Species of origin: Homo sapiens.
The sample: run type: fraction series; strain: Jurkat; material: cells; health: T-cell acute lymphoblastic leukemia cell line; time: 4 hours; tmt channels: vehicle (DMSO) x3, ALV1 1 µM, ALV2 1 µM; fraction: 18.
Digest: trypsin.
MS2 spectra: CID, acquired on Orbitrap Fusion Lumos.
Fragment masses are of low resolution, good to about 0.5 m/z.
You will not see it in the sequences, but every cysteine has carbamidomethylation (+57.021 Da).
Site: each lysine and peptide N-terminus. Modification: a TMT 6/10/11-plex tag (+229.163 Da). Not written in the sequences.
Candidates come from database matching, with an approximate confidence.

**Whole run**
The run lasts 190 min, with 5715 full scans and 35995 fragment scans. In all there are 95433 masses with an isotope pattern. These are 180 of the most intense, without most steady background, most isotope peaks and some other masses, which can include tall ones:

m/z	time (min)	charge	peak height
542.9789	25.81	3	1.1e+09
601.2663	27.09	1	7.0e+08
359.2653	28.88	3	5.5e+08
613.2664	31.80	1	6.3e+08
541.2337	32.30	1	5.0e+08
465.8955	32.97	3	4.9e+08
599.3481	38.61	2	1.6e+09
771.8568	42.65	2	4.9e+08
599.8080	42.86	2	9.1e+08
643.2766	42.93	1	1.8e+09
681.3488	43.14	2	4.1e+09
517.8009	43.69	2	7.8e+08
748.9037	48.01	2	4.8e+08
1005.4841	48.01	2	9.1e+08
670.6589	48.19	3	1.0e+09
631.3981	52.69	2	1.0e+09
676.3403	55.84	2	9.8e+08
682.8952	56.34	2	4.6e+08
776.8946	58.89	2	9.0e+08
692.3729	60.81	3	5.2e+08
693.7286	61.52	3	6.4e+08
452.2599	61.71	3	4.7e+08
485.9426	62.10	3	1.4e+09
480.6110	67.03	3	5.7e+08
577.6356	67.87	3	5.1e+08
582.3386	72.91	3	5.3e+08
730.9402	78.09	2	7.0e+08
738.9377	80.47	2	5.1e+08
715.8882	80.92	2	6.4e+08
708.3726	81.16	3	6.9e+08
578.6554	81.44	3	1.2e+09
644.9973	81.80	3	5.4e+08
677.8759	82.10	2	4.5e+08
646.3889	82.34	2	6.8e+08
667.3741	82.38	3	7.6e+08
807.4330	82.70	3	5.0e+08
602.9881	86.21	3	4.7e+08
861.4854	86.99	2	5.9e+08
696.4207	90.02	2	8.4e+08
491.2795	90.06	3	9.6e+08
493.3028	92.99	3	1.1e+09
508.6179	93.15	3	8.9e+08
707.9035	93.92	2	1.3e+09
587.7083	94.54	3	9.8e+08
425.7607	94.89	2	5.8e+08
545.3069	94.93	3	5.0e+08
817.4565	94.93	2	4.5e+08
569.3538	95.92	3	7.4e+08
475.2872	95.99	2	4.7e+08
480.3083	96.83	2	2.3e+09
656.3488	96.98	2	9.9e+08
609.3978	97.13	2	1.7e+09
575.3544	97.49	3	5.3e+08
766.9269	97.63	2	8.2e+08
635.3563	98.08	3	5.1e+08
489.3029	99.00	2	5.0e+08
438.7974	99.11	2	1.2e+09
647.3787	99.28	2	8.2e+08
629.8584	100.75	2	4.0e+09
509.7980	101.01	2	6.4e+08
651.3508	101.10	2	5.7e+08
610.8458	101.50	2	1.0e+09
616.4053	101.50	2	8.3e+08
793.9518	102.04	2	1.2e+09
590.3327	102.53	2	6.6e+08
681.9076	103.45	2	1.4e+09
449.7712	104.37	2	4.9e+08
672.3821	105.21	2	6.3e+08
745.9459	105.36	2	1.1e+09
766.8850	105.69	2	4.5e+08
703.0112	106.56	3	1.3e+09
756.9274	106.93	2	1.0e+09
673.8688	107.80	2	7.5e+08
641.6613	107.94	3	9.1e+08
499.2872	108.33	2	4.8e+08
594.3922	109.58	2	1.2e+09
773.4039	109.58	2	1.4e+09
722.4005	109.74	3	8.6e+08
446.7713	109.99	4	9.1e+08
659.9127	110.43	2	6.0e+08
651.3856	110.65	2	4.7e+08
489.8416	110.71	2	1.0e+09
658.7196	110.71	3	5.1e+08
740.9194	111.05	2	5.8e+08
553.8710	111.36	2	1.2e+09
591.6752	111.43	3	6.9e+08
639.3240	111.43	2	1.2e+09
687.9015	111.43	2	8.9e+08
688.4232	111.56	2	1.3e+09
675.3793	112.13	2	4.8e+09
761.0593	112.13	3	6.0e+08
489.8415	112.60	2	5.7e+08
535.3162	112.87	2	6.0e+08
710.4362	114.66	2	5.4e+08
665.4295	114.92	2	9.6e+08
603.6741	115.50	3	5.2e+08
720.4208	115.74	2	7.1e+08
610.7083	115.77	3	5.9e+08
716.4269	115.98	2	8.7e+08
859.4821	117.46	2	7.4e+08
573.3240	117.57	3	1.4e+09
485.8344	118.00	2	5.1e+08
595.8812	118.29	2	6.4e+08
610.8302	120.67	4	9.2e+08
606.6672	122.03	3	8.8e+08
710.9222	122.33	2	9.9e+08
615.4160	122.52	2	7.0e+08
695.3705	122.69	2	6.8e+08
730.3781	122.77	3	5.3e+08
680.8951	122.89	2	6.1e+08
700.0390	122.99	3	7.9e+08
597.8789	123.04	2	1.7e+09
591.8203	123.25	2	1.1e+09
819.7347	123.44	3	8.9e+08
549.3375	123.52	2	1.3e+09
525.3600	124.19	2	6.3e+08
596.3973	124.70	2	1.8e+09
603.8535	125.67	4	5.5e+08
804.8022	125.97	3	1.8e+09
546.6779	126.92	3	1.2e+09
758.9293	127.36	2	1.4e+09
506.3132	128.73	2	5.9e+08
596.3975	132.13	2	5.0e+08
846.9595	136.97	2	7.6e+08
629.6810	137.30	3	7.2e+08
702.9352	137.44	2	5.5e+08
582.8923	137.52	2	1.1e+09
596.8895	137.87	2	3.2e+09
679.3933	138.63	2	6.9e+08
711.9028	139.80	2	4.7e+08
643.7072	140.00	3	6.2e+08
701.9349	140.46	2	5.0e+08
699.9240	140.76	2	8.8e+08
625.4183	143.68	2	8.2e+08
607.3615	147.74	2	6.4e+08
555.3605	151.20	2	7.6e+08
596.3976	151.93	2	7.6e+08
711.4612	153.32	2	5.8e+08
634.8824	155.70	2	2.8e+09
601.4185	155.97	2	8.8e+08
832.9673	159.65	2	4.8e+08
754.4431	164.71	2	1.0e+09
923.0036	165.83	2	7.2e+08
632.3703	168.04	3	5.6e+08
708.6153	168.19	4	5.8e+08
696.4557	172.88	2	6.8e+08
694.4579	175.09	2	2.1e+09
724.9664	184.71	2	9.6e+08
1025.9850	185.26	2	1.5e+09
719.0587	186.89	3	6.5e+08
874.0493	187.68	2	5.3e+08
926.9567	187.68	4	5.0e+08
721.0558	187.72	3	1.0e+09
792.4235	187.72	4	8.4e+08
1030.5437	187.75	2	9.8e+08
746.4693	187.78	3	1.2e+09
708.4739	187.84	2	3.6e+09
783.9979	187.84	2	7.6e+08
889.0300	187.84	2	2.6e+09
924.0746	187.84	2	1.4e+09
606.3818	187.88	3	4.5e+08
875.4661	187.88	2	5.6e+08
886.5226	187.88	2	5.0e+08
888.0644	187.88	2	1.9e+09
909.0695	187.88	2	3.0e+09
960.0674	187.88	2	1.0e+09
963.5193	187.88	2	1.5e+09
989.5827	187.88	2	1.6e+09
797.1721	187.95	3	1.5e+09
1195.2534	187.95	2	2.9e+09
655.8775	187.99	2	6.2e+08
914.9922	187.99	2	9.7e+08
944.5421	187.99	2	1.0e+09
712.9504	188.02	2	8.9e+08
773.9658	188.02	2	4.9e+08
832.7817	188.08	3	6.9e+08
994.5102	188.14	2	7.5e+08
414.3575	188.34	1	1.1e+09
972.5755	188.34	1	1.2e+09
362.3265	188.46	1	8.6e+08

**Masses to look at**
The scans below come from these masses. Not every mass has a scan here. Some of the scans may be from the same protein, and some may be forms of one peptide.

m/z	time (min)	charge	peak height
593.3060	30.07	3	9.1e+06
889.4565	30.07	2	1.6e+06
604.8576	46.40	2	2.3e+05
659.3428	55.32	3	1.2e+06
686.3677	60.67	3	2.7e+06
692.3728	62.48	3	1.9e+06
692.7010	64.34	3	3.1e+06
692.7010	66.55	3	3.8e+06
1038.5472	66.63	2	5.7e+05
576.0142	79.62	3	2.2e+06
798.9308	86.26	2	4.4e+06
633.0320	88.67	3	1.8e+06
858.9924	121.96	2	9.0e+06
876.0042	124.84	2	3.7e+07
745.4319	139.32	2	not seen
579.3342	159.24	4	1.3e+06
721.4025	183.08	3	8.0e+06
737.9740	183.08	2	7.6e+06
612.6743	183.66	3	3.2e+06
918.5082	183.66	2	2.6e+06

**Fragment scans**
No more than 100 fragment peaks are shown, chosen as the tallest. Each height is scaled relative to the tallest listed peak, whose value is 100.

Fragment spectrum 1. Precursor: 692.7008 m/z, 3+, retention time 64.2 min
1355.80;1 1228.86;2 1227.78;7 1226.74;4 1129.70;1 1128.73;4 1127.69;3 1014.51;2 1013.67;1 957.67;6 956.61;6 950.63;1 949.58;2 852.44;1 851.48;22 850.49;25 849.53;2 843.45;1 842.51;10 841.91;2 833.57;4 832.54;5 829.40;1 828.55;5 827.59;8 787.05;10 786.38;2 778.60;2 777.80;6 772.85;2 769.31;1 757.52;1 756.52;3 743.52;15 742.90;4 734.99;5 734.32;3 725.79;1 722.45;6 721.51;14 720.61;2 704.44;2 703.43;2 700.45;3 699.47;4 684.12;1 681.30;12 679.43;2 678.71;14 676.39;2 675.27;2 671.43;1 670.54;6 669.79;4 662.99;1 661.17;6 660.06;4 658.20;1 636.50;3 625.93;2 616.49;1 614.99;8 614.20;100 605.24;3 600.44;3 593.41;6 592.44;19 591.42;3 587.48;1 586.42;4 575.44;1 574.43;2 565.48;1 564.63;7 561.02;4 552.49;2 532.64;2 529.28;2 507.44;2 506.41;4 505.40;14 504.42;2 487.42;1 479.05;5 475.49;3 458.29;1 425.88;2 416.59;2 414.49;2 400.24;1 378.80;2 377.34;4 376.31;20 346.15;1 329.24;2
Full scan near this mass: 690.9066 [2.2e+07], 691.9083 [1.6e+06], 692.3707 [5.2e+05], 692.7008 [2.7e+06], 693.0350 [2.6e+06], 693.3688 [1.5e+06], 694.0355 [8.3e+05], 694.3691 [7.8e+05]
Top candidate: VEQLGAEGNVEESQ[+0.9840]K (confidence 0.98)
Protein: Putative RNA-binding protein Luc7-like 2 (LUC7L2, Q9Y383)
Peak identities:
| m/z | ion |
|---|---|
| 376.31 | y1+ |
| 377.34 | y1+ isotope |
| 425.88 | y5++ |
| 505.40 | y2+ |
| 506.41 | y2+ isotope |
| 561.02 | y8++ |
| 574.43 | y3-H2O+ |
| 575.44 | y3-H2O+ isotope |
| 586.42 | b3+ |
| 587.48 | b3+ isotope |
| 592.44 | y3+ |
| 593.41 | y3+ isotope |
| 614.20 | b10++ |
| 678.71 | b11++ |
| 699.47 | b4+ |
| 700.45 | b4+ isotope |
| 703.43 | y4-H2O+ |
| 721.51 | y4+ |
| 722.45 | y4+ isotope |
| 756.52 | b5+ |
| 757.52 | b5+ isotope |
| 827.59 | b6+ |
| 828.55 | b6+ isotope |
| 832.54 | y5-H2O+ |
| 850.49 | y5+ |
| 956.61 | b7+ |
| 1127.69 | b9+ |
| 1226.74 | b10+ |

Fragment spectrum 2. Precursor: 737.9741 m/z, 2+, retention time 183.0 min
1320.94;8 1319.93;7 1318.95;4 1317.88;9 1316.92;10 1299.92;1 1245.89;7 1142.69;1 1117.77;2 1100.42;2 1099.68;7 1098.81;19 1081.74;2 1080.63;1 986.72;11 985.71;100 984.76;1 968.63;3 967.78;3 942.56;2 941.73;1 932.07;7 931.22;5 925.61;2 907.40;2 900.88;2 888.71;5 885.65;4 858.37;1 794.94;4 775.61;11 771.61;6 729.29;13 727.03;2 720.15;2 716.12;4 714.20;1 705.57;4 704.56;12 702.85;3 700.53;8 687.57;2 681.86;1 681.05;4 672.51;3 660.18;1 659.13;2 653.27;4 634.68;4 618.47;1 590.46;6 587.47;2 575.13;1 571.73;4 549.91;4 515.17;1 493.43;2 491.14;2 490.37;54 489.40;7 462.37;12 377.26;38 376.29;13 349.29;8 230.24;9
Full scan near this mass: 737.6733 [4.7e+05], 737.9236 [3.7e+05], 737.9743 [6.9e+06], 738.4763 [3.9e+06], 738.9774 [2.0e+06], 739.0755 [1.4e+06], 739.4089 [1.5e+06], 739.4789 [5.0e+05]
Top candidate: FLPLANTLK (confidence 0.99)
Protein: RRP12-like protein (RRP12, Q5JTH9)
Peak identities:
| m/z | ion |
|---|---|
| 349.29 | a1+ |
| 376.29 | y1+ |
| 377.26 | b1+ |
| 462.37 | a2+ |
| 489.40 | y2+ |
| 490.37 | b2+ |
| 549.91 | y8++ |
| 587.47 | b3+ |
| 590.46 | y3+ |
| 672.51 | a4+ |
| 700.53 | b4+ |
| 704.56 | y4+ |
| 705.57 | y4+ isotope |
| 729.29 | precursor-H2O++ |
| 771.61 | b5+ |
| 775.61 | y5+ |
| 885.65 | b6+ |
| 888.71 | y6+ |
| 967.78 | y7-H2O+ |
| 985.71 | y7+ |
| 1098.81 | y8+ |

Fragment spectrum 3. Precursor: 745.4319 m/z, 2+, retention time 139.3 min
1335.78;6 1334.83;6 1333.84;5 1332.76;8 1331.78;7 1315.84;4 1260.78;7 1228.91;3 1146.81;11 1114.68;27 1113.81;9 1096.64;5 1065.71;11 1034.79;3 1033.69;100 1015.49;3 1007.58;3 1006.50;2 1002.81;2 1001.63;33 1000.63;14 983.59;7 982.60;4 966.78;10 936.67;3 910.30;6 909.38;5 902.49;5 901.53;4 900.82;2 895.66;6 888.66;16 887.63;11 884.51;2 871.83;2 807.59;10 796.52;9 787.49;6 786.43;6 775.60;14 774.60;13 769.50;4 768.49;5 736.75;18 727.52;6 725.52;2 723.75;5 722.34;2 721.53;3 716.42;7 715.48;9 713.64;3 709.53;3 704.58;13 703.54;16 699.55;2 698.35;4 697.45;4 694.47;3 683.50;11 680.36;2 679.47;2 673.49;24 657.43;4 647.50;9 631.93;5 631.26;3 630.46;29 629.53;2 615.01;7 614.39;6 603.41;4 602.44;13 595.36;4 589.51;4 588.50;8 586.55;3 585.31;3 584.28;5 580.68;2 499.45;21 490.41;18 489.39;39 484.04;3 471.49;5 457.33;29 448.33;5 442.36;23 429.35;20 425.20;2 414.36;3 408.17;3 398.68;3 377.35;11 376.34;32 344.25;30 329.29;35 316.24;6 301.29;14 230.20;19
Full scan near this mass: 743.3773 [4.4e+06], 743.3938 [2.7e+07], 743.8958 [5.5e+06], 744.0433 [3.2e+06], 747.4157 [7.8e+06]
Top candidate: NIPEIVAVYSR (confidence 0.99)
Protein: Uncharacterized protein CXorf38 (CXorf38, Q8TB03)
Peak identities:
| m/z | ion |
|---|---|
| 316.24 | a1+ |
| 344.25 | b1+ |
| 408.17 | y3-NH3+ |
| 425.20 | y3+ |
| 429.35 | a2+ |
| 457.33 | b2+ |
| 595.36 | y5+ |
| 683.50 | b4+ |
| 694.47 | y6+ |
| 736.75 | precursor-H2O++ |
| 796.52 | b5+ |
| 807.59 | y7+ |
| 895.66 | b6+ |
| 936.67 | y8+ |
| 966.78 | b7+ |
| 1033.69 | y9+ |
| 1034.79 | y9+ isotope |
| 1065.71 | b8+ |
| 1146.81 | y10+ |
| 1228.91 | b9+ |
| 1315.84 | b10+ |

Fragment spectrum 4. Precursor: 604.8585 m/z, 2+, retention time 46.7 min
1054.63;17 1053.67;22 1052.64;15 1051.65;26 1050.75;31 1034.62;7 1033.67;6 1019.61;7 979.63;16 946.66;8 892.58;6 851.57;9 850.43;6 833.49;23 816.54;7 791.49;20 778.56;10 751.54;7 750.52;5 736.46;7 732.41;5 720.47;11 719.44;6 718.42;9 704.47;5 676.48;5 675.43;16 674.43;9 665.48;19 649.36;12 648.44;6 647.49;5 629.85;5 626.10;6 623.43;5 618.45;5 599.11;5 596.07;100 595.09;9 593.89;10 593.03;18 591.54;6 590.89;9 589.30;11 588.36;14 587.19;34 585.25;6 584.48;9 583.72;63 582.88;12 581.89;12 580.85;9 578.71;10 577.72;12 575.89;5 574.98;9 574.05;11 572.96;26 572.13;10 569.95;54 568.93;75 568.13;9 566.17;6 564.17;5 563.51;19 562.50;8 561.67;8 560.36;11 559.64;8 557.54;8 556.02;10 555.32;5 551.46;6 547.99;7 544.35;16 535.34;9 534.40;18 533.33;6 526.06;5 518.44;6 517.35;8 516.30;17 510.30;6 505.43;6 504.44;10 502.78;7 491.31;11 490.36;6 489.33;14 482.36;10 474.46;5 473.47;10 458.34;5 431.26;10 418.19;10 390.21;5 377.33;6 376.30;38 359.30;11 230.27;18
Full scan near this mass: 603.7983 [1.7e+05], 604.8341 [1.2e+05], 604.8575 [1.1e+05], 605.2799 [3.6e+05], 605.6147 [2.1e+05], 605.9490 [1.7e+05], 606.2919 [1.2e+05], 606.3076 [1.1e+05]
Top candidate: SNLMGTK (confidence 0.90) or GGSMLGTK (confidence 0.10)
The fragments do not clearly separate these candidates.
Protein: Tubby-related protein 3 (TULP3, O75386) (or a close relative)
Peak identities (first sequence):
| m/z | ion |
|---|---|
| 359.30 | y1-NH3+ |
| 376.30 | y1+ |
| 377.33 | y1+ isotope |
| 431.26 | b2+ |
| 516.30 | a3+ or y3-H2O+ |
| 534.40 | y3+ |
| 544.35 | b3+ |
| 596.07 | precursor-H2O++ |
| 648.44 | y4-NH3+ |
| 665.48 | y4+ |
| 675.43 | b4+ |
| 676.48 | b4+ isotope |
| 704.47 | a5+ |
| 732.41 | b5+ |
| 778.56 | y5+ |
| 816.54 | b6-NH3+ |
| 833.49 | b6+ |
| 892.58 | y6+ |

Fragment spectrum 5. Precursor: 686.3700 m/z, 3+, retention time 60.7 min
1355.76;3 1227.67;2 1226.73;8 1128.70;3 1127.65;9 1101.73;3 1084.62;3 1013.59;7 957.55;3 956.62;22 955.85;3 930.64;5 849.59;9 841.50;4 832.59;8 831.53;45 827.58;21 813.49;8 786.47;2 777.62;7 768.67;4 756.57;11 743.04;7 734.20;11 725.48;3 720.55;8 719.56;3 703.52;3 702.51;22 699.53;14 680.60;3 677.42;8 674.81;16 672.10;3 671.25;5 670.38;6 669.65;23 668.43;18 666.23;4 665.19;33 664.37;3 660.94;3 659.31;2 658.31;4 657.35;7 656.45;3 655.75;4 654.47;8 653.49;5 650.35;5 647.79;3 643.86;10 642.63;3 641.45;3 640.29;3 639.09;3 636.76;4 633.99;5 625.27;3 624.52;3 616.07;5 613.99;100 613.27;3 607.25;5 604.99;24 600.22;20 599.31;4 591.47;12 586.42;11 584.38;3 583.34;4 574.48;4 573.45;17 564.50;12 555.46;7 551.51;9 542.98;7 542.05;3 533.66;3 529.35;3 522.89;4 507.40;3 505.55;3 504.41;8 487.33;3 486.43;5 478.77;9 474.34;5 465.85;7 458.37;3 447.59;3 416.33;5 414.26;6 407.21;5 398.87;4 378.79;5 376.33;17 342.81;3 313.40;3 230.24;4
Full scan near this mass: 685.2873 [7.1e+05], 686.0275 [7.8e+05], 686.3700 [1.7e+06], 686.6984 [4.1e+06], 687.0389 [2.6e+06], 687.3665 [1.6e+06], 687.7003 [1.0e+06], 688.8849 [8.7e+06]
Top candidate: VEQLGAEGNVE[-18.0106]ESQK (confidence 0.40) or VEQLGAEGNVEES[-18.0106]QK (confidence 0.35) or VEQLGAEGNVEE[-18.0106]SQK (confidence 0.10)
The doubt is over which residue is modified.
Protein: Putative RNA-binding protein Luc7-like 2 (LUC7L2, Q9Y383)
Peak identities (first sequence):
| m/z | ion |
|---|---|
| 376.33 | y1+ |
| 458.37 | b2+ |
| 478.77 | b7++ |
| 486.43 | y2-H2O+ |
| 504.41 | y2+ |
| 505.55 | y2+ isotope |
| 507.40 | b8++ |
| 522.89 | y7++ |
| 551.51 | y8++ |
| 564.50 | b9++ |
| 573.45 | y3-H2O+ |
| 586.42 | b3+ |
| 591.47 | y3+ |
| 604.99 | b10-H2O++ |
| 613.99 | b10++ |
| 616.07 | y9++ |
| 669.65 | b11++ |
| 699.53 | b4+ |
| 702.51 | y4-H2O+ |
| 720.55 | y4+ |
| 734.20 | b12++ |
| 756.57 | b5+ |
| 813.49 | y5-H2O+ |
| 827.58 | b6+ |
| 831.53 | y5+ |
| 832.59 | y5+ isotope |
| 841.50 | b14++ |
| 930.64 | y6+ |
| 956.62 | b7+ |
| 957.55 | b7+ isotope |
| 1013.59 | b8+ |
| 1101.73 | y8+ |
| 1127.65 | b9+ |
| 1128.70 | b9+ isotope |
| 1226.73 | b10+ |
| 1227.67 | b10+ isotope |

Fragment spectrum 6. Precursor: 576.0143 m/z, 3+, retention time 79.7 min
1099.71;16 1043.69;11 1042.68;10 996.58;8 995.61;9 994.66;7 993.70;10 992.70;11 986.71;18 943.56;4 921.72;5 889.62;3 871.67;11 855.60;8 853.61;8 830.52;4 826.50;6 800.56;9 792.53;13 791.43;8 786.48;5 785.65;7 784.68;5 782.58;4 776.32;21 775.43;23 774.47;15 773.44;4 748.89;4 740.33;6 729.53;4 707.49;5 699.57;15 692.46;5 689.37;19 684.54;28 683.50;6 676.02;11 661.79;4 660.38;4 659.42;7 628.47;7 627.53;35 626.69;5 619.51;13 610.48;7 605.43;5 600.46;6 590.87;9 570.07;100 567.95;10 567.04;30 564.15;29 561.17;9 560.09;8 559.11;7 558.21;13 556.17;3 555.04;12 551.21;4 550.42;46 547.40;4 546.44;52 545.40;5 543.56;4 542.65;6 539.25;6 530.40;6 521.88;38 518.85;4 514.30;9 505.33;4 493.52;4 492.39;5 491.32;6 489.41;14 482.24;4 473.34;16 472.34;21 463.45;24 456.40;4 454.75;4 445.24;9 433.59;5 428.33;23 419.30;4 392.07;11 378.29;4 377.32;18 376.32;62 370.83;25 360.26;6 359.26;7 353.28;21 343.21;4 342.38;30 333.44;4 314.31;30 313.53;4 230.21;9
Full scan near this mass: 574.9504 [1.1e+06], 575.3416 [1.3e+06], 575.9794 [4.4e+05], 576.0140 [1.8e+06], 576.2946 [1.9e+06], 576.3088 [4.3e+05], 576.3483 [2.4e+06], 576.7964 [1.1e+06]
Top candidate: LLATATAN[+0.9840]GHGLK (confidence 0.99)
Protein: Ubiquitin carboxyl-terminal hydrolase 36 (USP36, Q9P275)
Peak identities:
| m/z | ion |
|---|---|
| 342.38 | y4++ |
| 370.83 | y5++ |
| 376.32 | y1+ |
| 377.32 | y1+ isotope |
| 392.07 | b6-H2O++ |
| 428.33 | y6++ or a2+ |
| 456.40 | b2+ |
| 472.34 | y2-NH3+ |
| 489.41 | y2+ |
| 514.30 | y8++ |
| 546.44 | y3+ |
| 547.40 | y3+ isotope |
| 570.07 | precursor-H2O+++ |
| 590.87 | b10++ |
| 619.51 | b11++ |
| 676.02 | b12++ |
| 692.46 | y12++ |
| 699.57 | b5+ |
| 800.56 | b6+ |
| 853.61 | b7-H2O+ |
| 855.60 | y6+ |
| 871.67 | b7+ |
| 986.71 | b8+ |
| 1043.69 | b9+ |

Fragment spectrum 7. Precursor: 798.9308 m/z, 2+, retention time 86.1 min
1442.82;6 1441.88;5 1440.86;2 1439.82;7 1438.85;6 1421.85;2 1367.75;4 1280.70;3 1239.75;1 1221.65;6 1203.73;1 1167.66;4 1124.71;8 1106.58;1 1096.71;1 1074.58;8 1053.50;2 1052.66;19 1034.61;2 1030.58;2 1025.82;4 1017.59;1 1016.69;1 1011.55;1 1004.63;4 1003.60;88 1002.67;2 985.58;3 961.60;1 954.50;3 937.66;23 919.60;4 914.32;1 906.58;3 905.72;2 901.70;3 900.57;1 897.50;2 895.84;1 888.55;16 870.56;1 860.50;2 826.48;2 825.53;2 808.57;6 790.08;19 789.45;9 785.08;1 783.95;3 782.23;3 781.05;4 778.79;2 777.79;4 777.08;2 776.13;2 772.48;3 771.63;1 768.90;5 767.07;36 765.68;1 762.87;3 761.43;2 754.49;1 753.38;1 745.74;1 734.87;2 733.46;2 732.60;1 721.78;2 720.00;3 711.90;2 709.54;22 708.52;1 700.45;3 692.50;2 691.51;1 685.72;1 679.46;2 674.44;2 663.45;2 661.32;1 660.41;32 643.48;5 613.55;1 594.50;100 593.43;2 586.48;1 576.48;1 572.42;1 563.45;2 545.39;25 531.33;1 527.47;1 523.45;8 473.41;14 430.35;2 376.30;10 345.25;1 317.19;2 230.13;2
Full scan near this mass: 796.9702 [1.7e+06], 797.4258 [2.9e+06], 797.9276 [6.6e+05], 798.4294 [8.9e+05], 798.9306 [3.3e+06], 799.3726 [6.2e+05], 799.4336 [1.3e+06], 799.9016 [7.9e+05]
Top candidate: SLDDEVN[+0.9840]AFK (confidence 0.99)
Protein: Septin-6 (SEPTIN6, Q14141)
Peak identities:
| m/z | ion |
|---|---|
| 317.19 | b1+ |
| 376.30 | y1+ |
| 430.35 | b2+ |
| 523.45 | y2+ |
| 545.39 | b3+ |
| 594.50 | y3+ |
| 660.41 | b4+ |
| 661.32 | b4+ isotope |
| 709.54 | y4+ |
| 761.43 | a5+ |
| 772.48 | b5-NH3+ |
| 789.45 | b5+ |
| 790.08 | precursor-H2O++ |
| 808.57 | y5+ |
| 860.50 | a6+ |
| 888.55 | b6+ |
| 919.60 | y6-H2O+ |
| 937.66 | y6+ |
| 985.58 | b7-H2O+ |
| 1003.60 | b7+ |
| 1004.63 | b7+ isotope |
| 1052.66 | y7+ |
| 1053.50 | y7+ isotope |
| 1074.58 | b8+ |
| 1167.66 | y8+ |
| 1221.65 | b9+ |
| 1280.70 | y9+ |

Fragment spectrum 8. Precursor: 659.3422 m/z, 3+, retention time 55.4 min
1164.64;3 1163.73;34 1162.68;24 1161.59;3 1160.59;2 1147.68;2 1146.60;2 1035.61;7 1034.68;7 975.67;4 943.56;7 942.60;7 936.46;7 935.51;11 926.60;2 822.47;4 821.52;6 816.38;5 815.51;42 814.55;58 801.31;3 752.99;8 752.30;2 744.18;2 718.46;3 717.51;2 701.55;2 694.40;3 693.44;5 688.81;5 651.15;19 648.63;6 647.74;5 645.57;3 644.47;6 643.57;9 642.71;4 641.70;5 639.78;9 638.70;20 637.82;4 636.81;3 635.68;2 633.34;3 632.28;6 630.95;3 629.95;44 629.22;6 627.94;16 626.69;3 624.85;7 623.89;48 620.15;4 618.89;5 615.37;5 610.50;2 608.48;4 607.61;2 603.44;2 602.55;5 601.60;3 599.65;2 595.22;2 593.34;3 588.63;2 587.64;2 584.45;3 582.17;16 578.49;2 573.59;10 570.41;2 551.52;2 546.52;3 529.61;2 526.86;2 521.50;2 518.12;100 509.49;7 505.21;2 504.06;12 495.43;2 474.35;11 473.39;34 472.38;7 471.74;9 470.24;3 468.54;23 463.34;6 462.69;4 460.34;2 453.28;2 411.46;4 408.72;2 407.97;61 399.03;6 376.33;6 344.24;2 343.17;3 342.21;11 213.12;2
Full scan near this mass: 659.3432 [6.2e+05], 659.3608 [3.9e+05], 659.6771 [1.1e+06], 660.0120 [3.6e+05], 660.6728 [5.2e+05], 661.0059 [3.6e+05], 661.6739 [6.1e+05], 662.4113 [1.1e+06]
Top candidate: NDSFQNVQPDEPK (confidence 0.99)
Protein: Transcription factor TFIIIB component B'' homolog (BDP1, A6H8Y1)
Peak identities:
| m/z | ion |
|---|---|
| 376.33 | y1+ |
| 407.97 | y5++ |
| 468.54 | b6++ |
| 471.74 | y6++ |
| 473.39 | y2+ |
| 474.35 | y2+ isotope |
| 518.12 | b7++ |
| 521.50 | y7++ |
| 582.17 | b8++ |
| 584.45 | y3-H2O+ |
| 602.55 | y3+ |
| 603.44 | y3+ isotope |
| 693.44 | b4+ |
| 717.51 | y4+ |
| 814.55 | y5+ |
| 821.52 | b5+ |
| 935.51 | b6+ |
| 936.46 | b6+ isotope |
| 942.60 | y6+ |
| 1034.68 | b7+ |
| 1162.68 | b8+ |

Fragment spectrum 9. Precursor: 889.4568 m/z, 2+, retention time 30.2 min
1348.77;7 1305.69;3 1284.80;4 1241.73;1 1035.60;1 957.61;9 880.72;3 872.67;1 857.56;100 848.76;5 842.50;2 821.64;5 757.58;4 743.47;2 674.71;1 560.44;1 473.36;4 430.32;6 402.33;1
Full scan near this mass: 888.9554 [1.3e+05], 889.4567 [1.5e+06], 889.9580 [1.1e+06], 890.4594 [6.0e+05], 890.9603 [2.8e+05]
Top candidate: AEPSEVDM[+15.9949]NSPK (confidence 0.99)
Protein: Nucleolar RNA helicase 2 (DDX21, Q9NR30)
Peak identities:
| m/z | ion |
|---|---|
| 402.33 | a2+ |
| 430.32 | b2+ |
| 473.36 | y2+ |
| 560.44 | y3+ |
| 743.47 | b5+ |
| 821.64 | y5+ |
| 842.50 | b6+ |
| 880.72 | precursor-H2O++ |
| 957.61 | b7+ |
| 1035.60 | y7+ |
| 1305.69 | b10+ |
| 1348.77 | y10+ |

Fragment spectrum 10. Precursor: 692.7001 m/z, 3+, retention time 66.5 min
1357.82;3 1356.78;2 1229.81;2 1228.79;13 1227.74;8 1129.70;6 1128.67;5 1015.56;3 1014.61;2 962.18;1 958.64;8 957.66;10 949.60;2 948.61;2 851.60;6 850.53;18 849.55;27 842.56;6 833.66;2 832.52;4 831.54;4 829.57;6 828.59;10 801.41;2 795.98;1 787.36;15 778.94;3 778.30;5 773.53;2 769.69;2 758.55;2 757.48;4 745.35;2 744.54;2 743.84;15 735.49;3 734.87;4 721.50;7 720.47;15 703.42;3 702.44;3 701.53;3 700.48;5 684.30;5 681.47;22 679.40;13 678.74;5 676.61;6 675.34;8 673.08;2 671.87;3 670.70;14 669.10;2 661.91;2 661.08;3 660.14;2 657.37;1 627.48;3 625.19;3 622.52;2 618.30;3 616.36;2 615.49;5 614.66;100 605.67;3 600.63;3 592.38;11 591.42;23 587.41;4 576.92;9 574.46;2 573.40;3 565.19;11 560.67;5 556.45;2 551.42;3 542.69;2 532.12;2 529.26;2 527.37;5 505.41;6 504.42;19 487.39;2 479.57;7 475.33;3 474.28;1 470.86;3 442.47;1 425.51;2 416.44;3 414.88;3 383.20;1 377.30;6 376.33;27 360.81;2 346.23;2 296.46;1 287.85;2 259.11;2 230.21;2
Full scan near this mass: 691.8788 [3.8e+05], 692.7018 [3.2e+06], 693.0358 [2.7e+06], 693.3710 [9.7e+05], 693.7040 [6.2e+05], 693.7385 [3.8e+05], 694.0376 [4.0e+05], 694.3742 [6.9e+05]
Top candidate: VEQ[+0.9840]LGAEGNVEESQK (confidence 0.95)
Protein: Putative RNA-binding protein Luc7-like 2 (LUC7L2, Q9Y383)
Peak identities:
| m/z | ion |
|---|---|
| 376.33 | y1+ |
| 377.30 | y1+ isotope |
| 504.42 | y2+ |
| 505.41 | y2+ isotope |
| 565.19 | b9++ |
| 573.40 | y3-H2O+ |
| 587.41 | b3+ |
| 591.42 | y3+ |
| 592.38 | y3+ isotope |
| 614.66 | b10++ |
| 700.48 | b4+ |
| 701.53 | b4+ isotope |
| 702.44 | y4-H2O+ |
| 720.47 | y4+ |
| 721.50 | y4+ isotope |
| 743.84 | b12++ |
| 757.48 | b5+ |
| 758.55 | b5+ isotope |
| 787.36 | b13++ |
| 828.59 | b6+ |
| 829.57 | b6+ isotope |
| 831.54 | y5-H2O+ |
| 849.55 | y5+ |
| 850.53 | y5+ isotope |
| 957.66 | b7+ |
| 1014.61 | b8+ |
| 1128.67 | b9+ |
| 1227.74 | b10+ |
| 1356.78 | b11+ |

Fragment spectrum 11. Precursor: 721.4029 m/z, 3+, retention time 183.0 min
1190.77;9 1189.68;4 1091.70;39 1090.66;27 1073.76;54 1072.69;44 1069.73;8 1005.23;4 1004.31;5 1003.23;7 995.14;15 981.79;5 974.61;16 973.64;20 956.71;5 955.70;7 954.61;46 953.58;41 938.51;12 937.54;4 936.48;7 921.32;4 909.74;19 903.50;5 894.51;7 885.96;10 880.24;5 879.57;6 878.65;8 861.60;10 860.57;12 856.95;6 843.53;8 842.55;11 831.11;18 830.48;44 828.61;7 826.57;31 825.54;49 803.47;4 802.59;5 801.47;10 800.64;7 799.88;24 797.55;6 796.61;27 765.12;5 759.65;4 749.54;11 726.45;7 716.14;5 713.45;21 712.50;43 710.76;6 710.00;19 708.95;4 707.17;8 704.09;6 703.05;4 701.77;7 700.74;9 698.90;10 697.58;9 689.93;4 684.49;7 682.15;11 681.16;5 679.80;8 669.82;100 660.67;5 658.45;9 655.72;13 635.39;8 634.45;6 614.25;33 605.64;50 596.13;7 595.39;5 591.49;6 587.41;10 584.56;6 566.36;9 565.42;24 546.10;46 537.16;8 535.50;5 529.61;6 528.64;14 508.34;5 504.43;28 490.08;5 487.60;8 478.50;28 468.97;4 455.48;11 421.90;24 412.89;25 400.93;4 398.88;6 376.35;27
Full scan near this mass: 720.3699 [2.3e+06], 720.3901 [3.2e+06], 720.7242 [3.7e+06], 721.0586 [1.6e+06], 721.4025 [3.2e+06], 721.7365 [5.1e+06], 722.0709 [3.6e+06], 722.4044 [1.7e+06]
Top candidate: QTQATTLVHQIFGGYLR (confidence 0.99)
Protein: Ubiquitin carboxyl-terminal hydrolase 36 (USP36, Q9P275)
Peak identities:
| m/z | ion |
|---|---|
| 508.34 | y4+ |
| 537.16 | b8++ |
| 546.10 | y9++ |
| 565.42 | y5+ |
| 566.36 | y5+ isotope |
| 587.41 | b3+ |
| 595.39 | y10++ |
| 605.64 | b9++ |
| 658.45 | b4+ |
| 669.82 | b10++ |
| 712.50 | y6+ |
| 713.45 | y6+ isotope |
| 825.54 | y7+ |
| 826.57 | y7+ isotope |
| 842.55 | b6-H2O+ |
| 860.57 | b6+ |
| 953.58 | y8+ |
| 973.64 | b7+ |
| 1072.69 | b8+ |
| 1090.66 | y9+ |
| 1189.68 | y10+ |

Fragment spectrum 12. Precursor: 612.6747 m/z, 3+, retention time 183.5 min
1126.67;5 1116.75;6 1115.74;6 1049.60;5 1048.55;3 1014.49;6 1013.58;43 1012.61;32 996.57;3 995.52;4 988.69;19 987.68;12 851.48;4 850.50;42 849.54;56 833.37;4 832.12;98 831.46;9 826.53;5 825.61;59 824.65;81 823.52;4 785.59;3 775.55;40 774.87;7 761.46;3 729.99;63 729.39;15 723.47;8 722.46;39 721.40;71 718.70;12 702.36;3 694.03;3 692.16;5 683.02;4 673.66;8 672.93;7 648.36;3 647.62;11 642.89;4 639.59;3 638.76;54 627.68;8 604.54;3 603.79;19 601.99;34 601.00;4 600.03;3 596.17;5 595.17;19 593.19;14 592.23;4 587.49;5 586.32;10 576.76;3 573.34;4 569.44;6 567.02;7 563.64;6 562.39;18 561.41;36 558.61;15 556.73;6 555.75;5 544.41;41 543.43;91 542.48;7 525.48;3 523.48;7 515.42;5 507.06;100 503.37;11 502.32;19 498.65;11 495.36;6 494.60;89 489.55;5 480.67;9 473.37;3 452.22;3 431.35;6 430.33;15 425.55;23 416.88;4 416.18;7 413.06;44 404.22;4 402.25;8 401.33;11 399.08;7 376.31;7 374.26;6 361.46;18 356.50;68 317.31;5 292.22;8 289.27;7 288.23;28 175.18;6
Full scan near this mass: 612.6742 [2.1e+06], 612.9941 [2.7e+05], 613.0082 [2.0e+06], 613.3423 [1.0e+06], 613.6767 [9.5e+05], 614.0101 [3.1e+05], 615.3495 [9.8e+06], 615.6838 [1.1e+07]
Top candidate: SILAPLYQCCIIR (confidence 0.99)
Protein: Glycosaminoglycan xylosylkinase (FAM20B, O75063)
Peak identities:
| m/z | ion |
|---|---|
| 175.18 | y1+ |
| 288.23 | y2+ |
| 317.31 | b1+ |
| 361.46 | y5++ |
| 401.33 | y3+ |
| 413.06 | b6++ |
| 425.55 | y6++ |
| 430.33 | b2+ |
| 494.60 | b7++ |
| 507.06 | y7++ |
| 515.42 | a3+ |
| 525.48 | b3-H2O+ |
| 543.43 | b3+ |
| 544.41 | b3+ isotope |
| 558.61 | b8++ |
| 561.41 | y4+ |
| 638.76 | b9++ |
| 647.62 | y10++ |
| 718.70 | b10++ |
| 721.40 | y5+ |
| 722.46 | y5+ isotope |
| 824.65 | b6+ |
| 831.46 | b12++ |
| 849.54 | y6+ |
| 987.68 | b7+ |
| 1012.61 | y7+ |
| 1115.74 | b8+ |

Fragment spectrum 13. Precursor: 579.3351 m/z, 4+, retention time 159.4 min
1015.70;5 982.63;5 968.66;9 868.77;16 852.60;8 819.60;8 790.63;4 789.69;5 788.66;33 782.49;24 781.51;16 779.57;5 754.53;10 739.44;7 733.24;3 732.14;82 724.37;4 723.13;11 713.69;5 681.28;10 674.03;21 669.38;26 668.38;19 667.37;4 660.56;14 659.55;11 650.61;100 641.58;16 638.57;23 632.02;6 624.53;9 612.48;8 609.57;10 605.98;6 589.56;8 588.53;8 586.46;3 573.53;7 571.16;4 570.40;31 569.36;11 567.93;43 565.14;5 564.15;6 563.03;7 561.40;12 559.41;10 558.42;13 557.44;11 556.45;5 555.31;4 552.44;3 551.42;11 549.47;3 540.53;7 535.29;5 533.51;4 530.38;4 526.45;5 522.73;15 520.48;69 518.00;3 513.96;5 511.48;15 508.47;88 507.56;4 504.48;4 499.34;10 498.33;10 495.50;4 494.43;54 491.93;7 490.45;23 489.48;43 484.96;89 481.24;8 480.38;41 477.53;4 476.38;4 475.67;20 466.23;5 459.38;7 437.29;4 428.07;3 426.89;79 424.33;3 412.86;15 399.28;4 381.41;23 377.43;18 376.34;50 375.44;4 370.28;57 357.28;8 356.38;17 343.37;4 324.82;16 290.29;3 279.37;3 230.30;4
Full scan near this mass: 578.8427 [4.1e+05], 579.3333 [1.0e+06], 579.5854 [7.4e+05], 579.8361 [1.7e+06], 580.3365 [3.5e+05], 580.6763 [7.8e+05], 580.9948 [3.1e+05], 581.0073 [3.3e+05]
Top candidate: IHVCLYFIAPTGHSLK (confidence 0.99)
Protein: Septin-6 (SEPTIN6, Q14141)
Peak identities:
| m/z | ion |
|---|---|
| 343.37 | b1+ |
| 370.28 | b4++ |
| 376.34 | y1+ |
| 377.43 | y1+ isotope |
| 426.89 | b5++ |
| 480.38 | b2+ |
| 481.24 | b2+ isotope |
| 484.96 | y7++ |
| 489.48 | y2+ |
| 508.47 | b6++ |
| 520.48 | y8++ |
| 551.42 | a3+ |
| 558.42 | y3-H2O+ |
| 561.40 | b3-H2O+ |
| 609.57 | b14+++ |
| 638.57 | b8++ |
| 650.61 | y10++ |
| 674.03 | b9++ |
| 732.14 | y11++ |
| 739.44 | b4+ |
| 788.66 | y12++ |
| 852.60 | b5+ |
| 868.77 | y13++ |
| 968.66 | y7+ |
| 1015.70 | b6+ |

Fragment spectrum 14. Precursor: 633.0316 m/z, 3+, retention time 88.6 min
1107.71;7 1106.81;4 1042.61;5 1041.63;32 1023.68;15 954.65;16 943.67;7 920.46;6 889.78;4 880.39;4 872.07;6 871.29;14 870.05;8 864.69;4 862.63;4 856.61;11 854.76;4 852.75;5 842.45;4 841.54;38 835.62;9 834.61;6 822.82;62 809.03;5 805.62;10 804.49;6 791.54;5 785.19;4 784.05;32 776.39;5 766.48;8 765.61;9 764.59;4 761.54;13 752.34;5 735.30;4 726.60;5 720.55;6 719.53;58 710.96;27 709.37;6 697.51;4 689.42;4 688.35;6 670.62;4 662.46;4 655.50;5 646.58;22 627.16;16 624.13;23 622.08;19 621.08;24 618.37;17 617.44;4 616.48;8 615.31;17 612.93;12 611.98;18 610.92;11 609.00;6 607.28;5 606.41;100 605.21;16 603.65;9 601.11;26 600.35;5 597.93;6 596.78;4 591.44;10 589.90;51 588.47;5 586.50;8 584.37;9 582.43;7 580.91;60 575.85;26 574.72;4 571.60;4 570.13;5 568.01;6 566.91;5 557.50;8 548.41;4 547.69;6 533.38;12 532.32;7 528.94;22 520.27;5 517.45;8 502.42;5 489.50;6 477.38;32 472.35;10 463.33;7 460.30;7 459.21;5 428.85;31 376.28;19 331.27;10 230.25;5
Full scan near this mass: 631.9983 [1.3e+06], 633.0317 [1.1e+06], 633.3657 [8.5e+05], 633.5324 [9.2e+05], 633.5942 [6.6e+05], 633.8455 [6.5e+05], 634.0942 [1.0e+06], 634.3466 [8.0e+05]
Top candidate: TPGVAADLSHIETK (confidence 0.99)
Protein: Malate dehydrogenase, mitochondrial (MDH2, P40926)
Peak identities:
| m/z | ion |
|---|---|
| 331.27 | b1+ |
| 376.28 | y1+ |
| 428.85 | y5++ |
| 460.30 | y2-NH3+ |
| 477.38 | y2+ |
| 528.94 | y7++ |
| 580.91 | b10-H2O++ |
| 584.37 | b4+ |
| 586.50 | y8++ |
| 589.90 | b10++ |
| 606.41 | y3+ |
| 607.28 | y3+ isotope |
| 627.16 | precursor-H2O+++ |
| 646.58 | b11++ |
| 655.50 | b5+ |
| 710.96 | b12++ |
| 719.53 | y4+ |
| 720.55 | y4+ isotope |
| 761.54 | b13++ |
| 784.05 | y13++ |
| 841.54 | b7+ |
| 842.45 | b7+ isotope |
| 856.61 | y5+ |
| 943.67 | y6+ |
| 954.65 | b8+ |
| 1041.63 | b9+ |
| 1042.61 | b9+ isotope |

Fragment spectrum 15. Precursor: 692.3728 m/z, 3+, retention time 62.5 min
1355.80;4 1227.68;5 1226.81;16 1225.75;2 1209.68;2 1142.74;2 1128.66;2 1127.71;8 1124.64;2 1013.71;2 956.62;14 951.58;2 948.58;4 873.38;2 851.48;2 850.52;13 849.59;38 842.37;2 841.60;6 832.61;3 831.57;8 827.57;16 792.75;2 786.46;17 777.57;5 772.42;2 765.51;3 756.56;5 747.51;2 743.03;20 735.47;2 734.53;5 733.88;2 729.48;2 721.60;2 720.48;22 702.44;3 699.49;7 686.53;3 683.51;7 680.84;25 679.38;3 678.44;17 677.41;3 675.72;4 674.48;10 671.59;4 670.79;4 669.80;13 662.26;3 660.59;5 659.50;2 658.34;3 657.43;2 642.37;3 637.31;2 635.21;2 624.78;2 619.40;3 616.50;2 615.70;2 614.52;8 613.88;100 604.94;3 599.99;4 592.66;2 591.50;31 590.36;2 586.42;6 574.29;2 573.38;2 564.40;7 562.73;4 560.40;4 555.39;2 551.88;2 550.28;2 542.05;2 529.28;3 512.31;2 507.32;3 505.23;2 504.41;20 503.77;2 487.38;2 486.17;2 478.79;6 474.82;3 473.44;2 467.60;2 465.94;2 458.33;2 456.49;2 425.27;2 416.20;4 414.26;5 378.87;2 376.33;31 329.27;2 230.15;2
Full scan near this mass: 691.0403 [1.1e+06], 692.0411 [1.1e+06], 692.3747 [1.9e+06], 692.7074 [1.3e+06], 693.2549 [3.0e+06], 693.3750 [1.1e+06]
Compared with scan 10, this peptide measures about 0.98 Da lighter. The peaks in common include scan 10's y1+, y2+, y3+, y4+ and y5+.
Top candidate: VEQLGAEGNVEESQK (confidence 0.99)
Protein: Putative RNA-binding protein Luc7-like 2 (LUC7L2, Q9Y383)
Peak identities:
| m/z | ion |
|---|---|
| 329.27 | b1+ |
| 376.33 | y1+ |
| 425.27 | y5++ |
| 458.33 | b2+ |
| 474.82 | y6++ |
| 487.38 | y2-NH3+ |
| 504.41 | y2+ |
| 505.23 | y2+ isotope |
| 507.32 | b8++ |
| 560.40 | y8++ |
| 564.40 | b9++ |
| 586.42 | b3+ |
| 591.50 | y3+ |
| 592.66 | y3+ isotope |
| 604.94 | b10-H2O++ |
| 613.88 | b10++ |
| 660.59 | y10++ |
| 669.80 | b11-H2O++ or b11-NH3++ |
| 678.44 | b11++ |
| 699.49 | b4+ |
| 702.44 | y4-H2O+ |
| 720.48 | y4+ |
| 721.60 | y4+ isotope |
| 743.03 | b12++ |
| 756.56 | b5+ |
| 786.46 | b13++ |
| 827.57 | b6+ |
| 831.57 | y5-H2O+ |
| 832.61 | y5-H2O+ isotope |
| 849.59 | y5+ |
| 948.58 | y6+ |
| 956.62 | b7+ |
| 1013.71 | b8+ |
| 1127.71 | b9+ |
| 1128.66 | b9+ isotope |
| 1226.81 | b10+ |
| 1227.68 | b10+ isotope |
| 1355.80 | b11+ |

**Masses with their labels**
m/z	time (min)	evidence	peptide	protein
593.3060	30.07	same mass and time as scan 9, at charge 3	AEPSEVDM[+15.9949]NSPK	DDX21
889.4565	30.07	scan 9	AEPSEVDM[+15.9949]NSPK	DDX21
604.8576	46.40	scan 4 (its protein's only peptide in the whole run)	SNLMGTK	TULP3 (or a close relative) (rests on one peptide)
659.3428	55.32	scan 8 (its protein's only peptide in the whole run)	NDSFQNVQPDEPK	BDP1 (rests on one peptide)
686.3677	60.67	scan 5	VEQLGAEGNVE[-18.0106]ESQK (site uncertain)	LUC7L2
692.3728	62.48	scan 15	VEQLGAEGNVEESQK	LUC7L2
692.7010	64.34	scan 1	VEQLGAEGNVEESQ[+0.9840]K	LUC7L2
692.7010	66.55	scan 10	VEQ[+0.9840]LGAEGNVEESQK	LUC7L2
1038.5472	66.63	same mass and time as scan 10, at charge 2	VEQ[+0.9840]LGAEGNVEESQK	LUC7L2
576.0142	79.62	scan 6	LLATATAN[+0.9840]GHGLK	USP36
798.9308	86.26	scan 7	SLDDEVN[+0.9840]AFK	SEPTIN6
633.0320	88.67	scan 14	TPGVAADLSHIETK	MDH2
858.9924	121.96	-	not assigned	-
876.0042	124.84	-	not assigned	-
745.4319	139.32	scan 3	NIPEIVAVYSR	CXorf38
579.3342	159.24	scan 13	IHVCLYFIAPTGHSLK	SEPTIN6
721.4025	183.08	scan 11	QTQATTLVHQIFGGYLR	USP36
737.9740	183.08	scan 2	FLPLANTLK	RRP12
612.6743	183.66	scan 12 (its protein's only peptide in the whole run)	SILAPLYQCCIIR	FAM20B (rests on one peptide)
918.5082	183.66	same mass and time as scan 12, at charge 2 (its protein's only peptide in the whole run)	SILAPLYQCCIIR	FAM20B (rests on one peptide)

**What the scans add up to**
- Scans 6 and 11: 2 peptides of Ubiquitin carboxyl-terminal hydrolase 36 (USP36, Q9P275). These scans cover residues 234-250 and 585-597 of its 1123 residues.
- Scans 7 and 13: 2 peptides of Septin-6 (SEPTIN6, Q14141). These scans cover residues 148-163 and 388-397 of its 434 residues.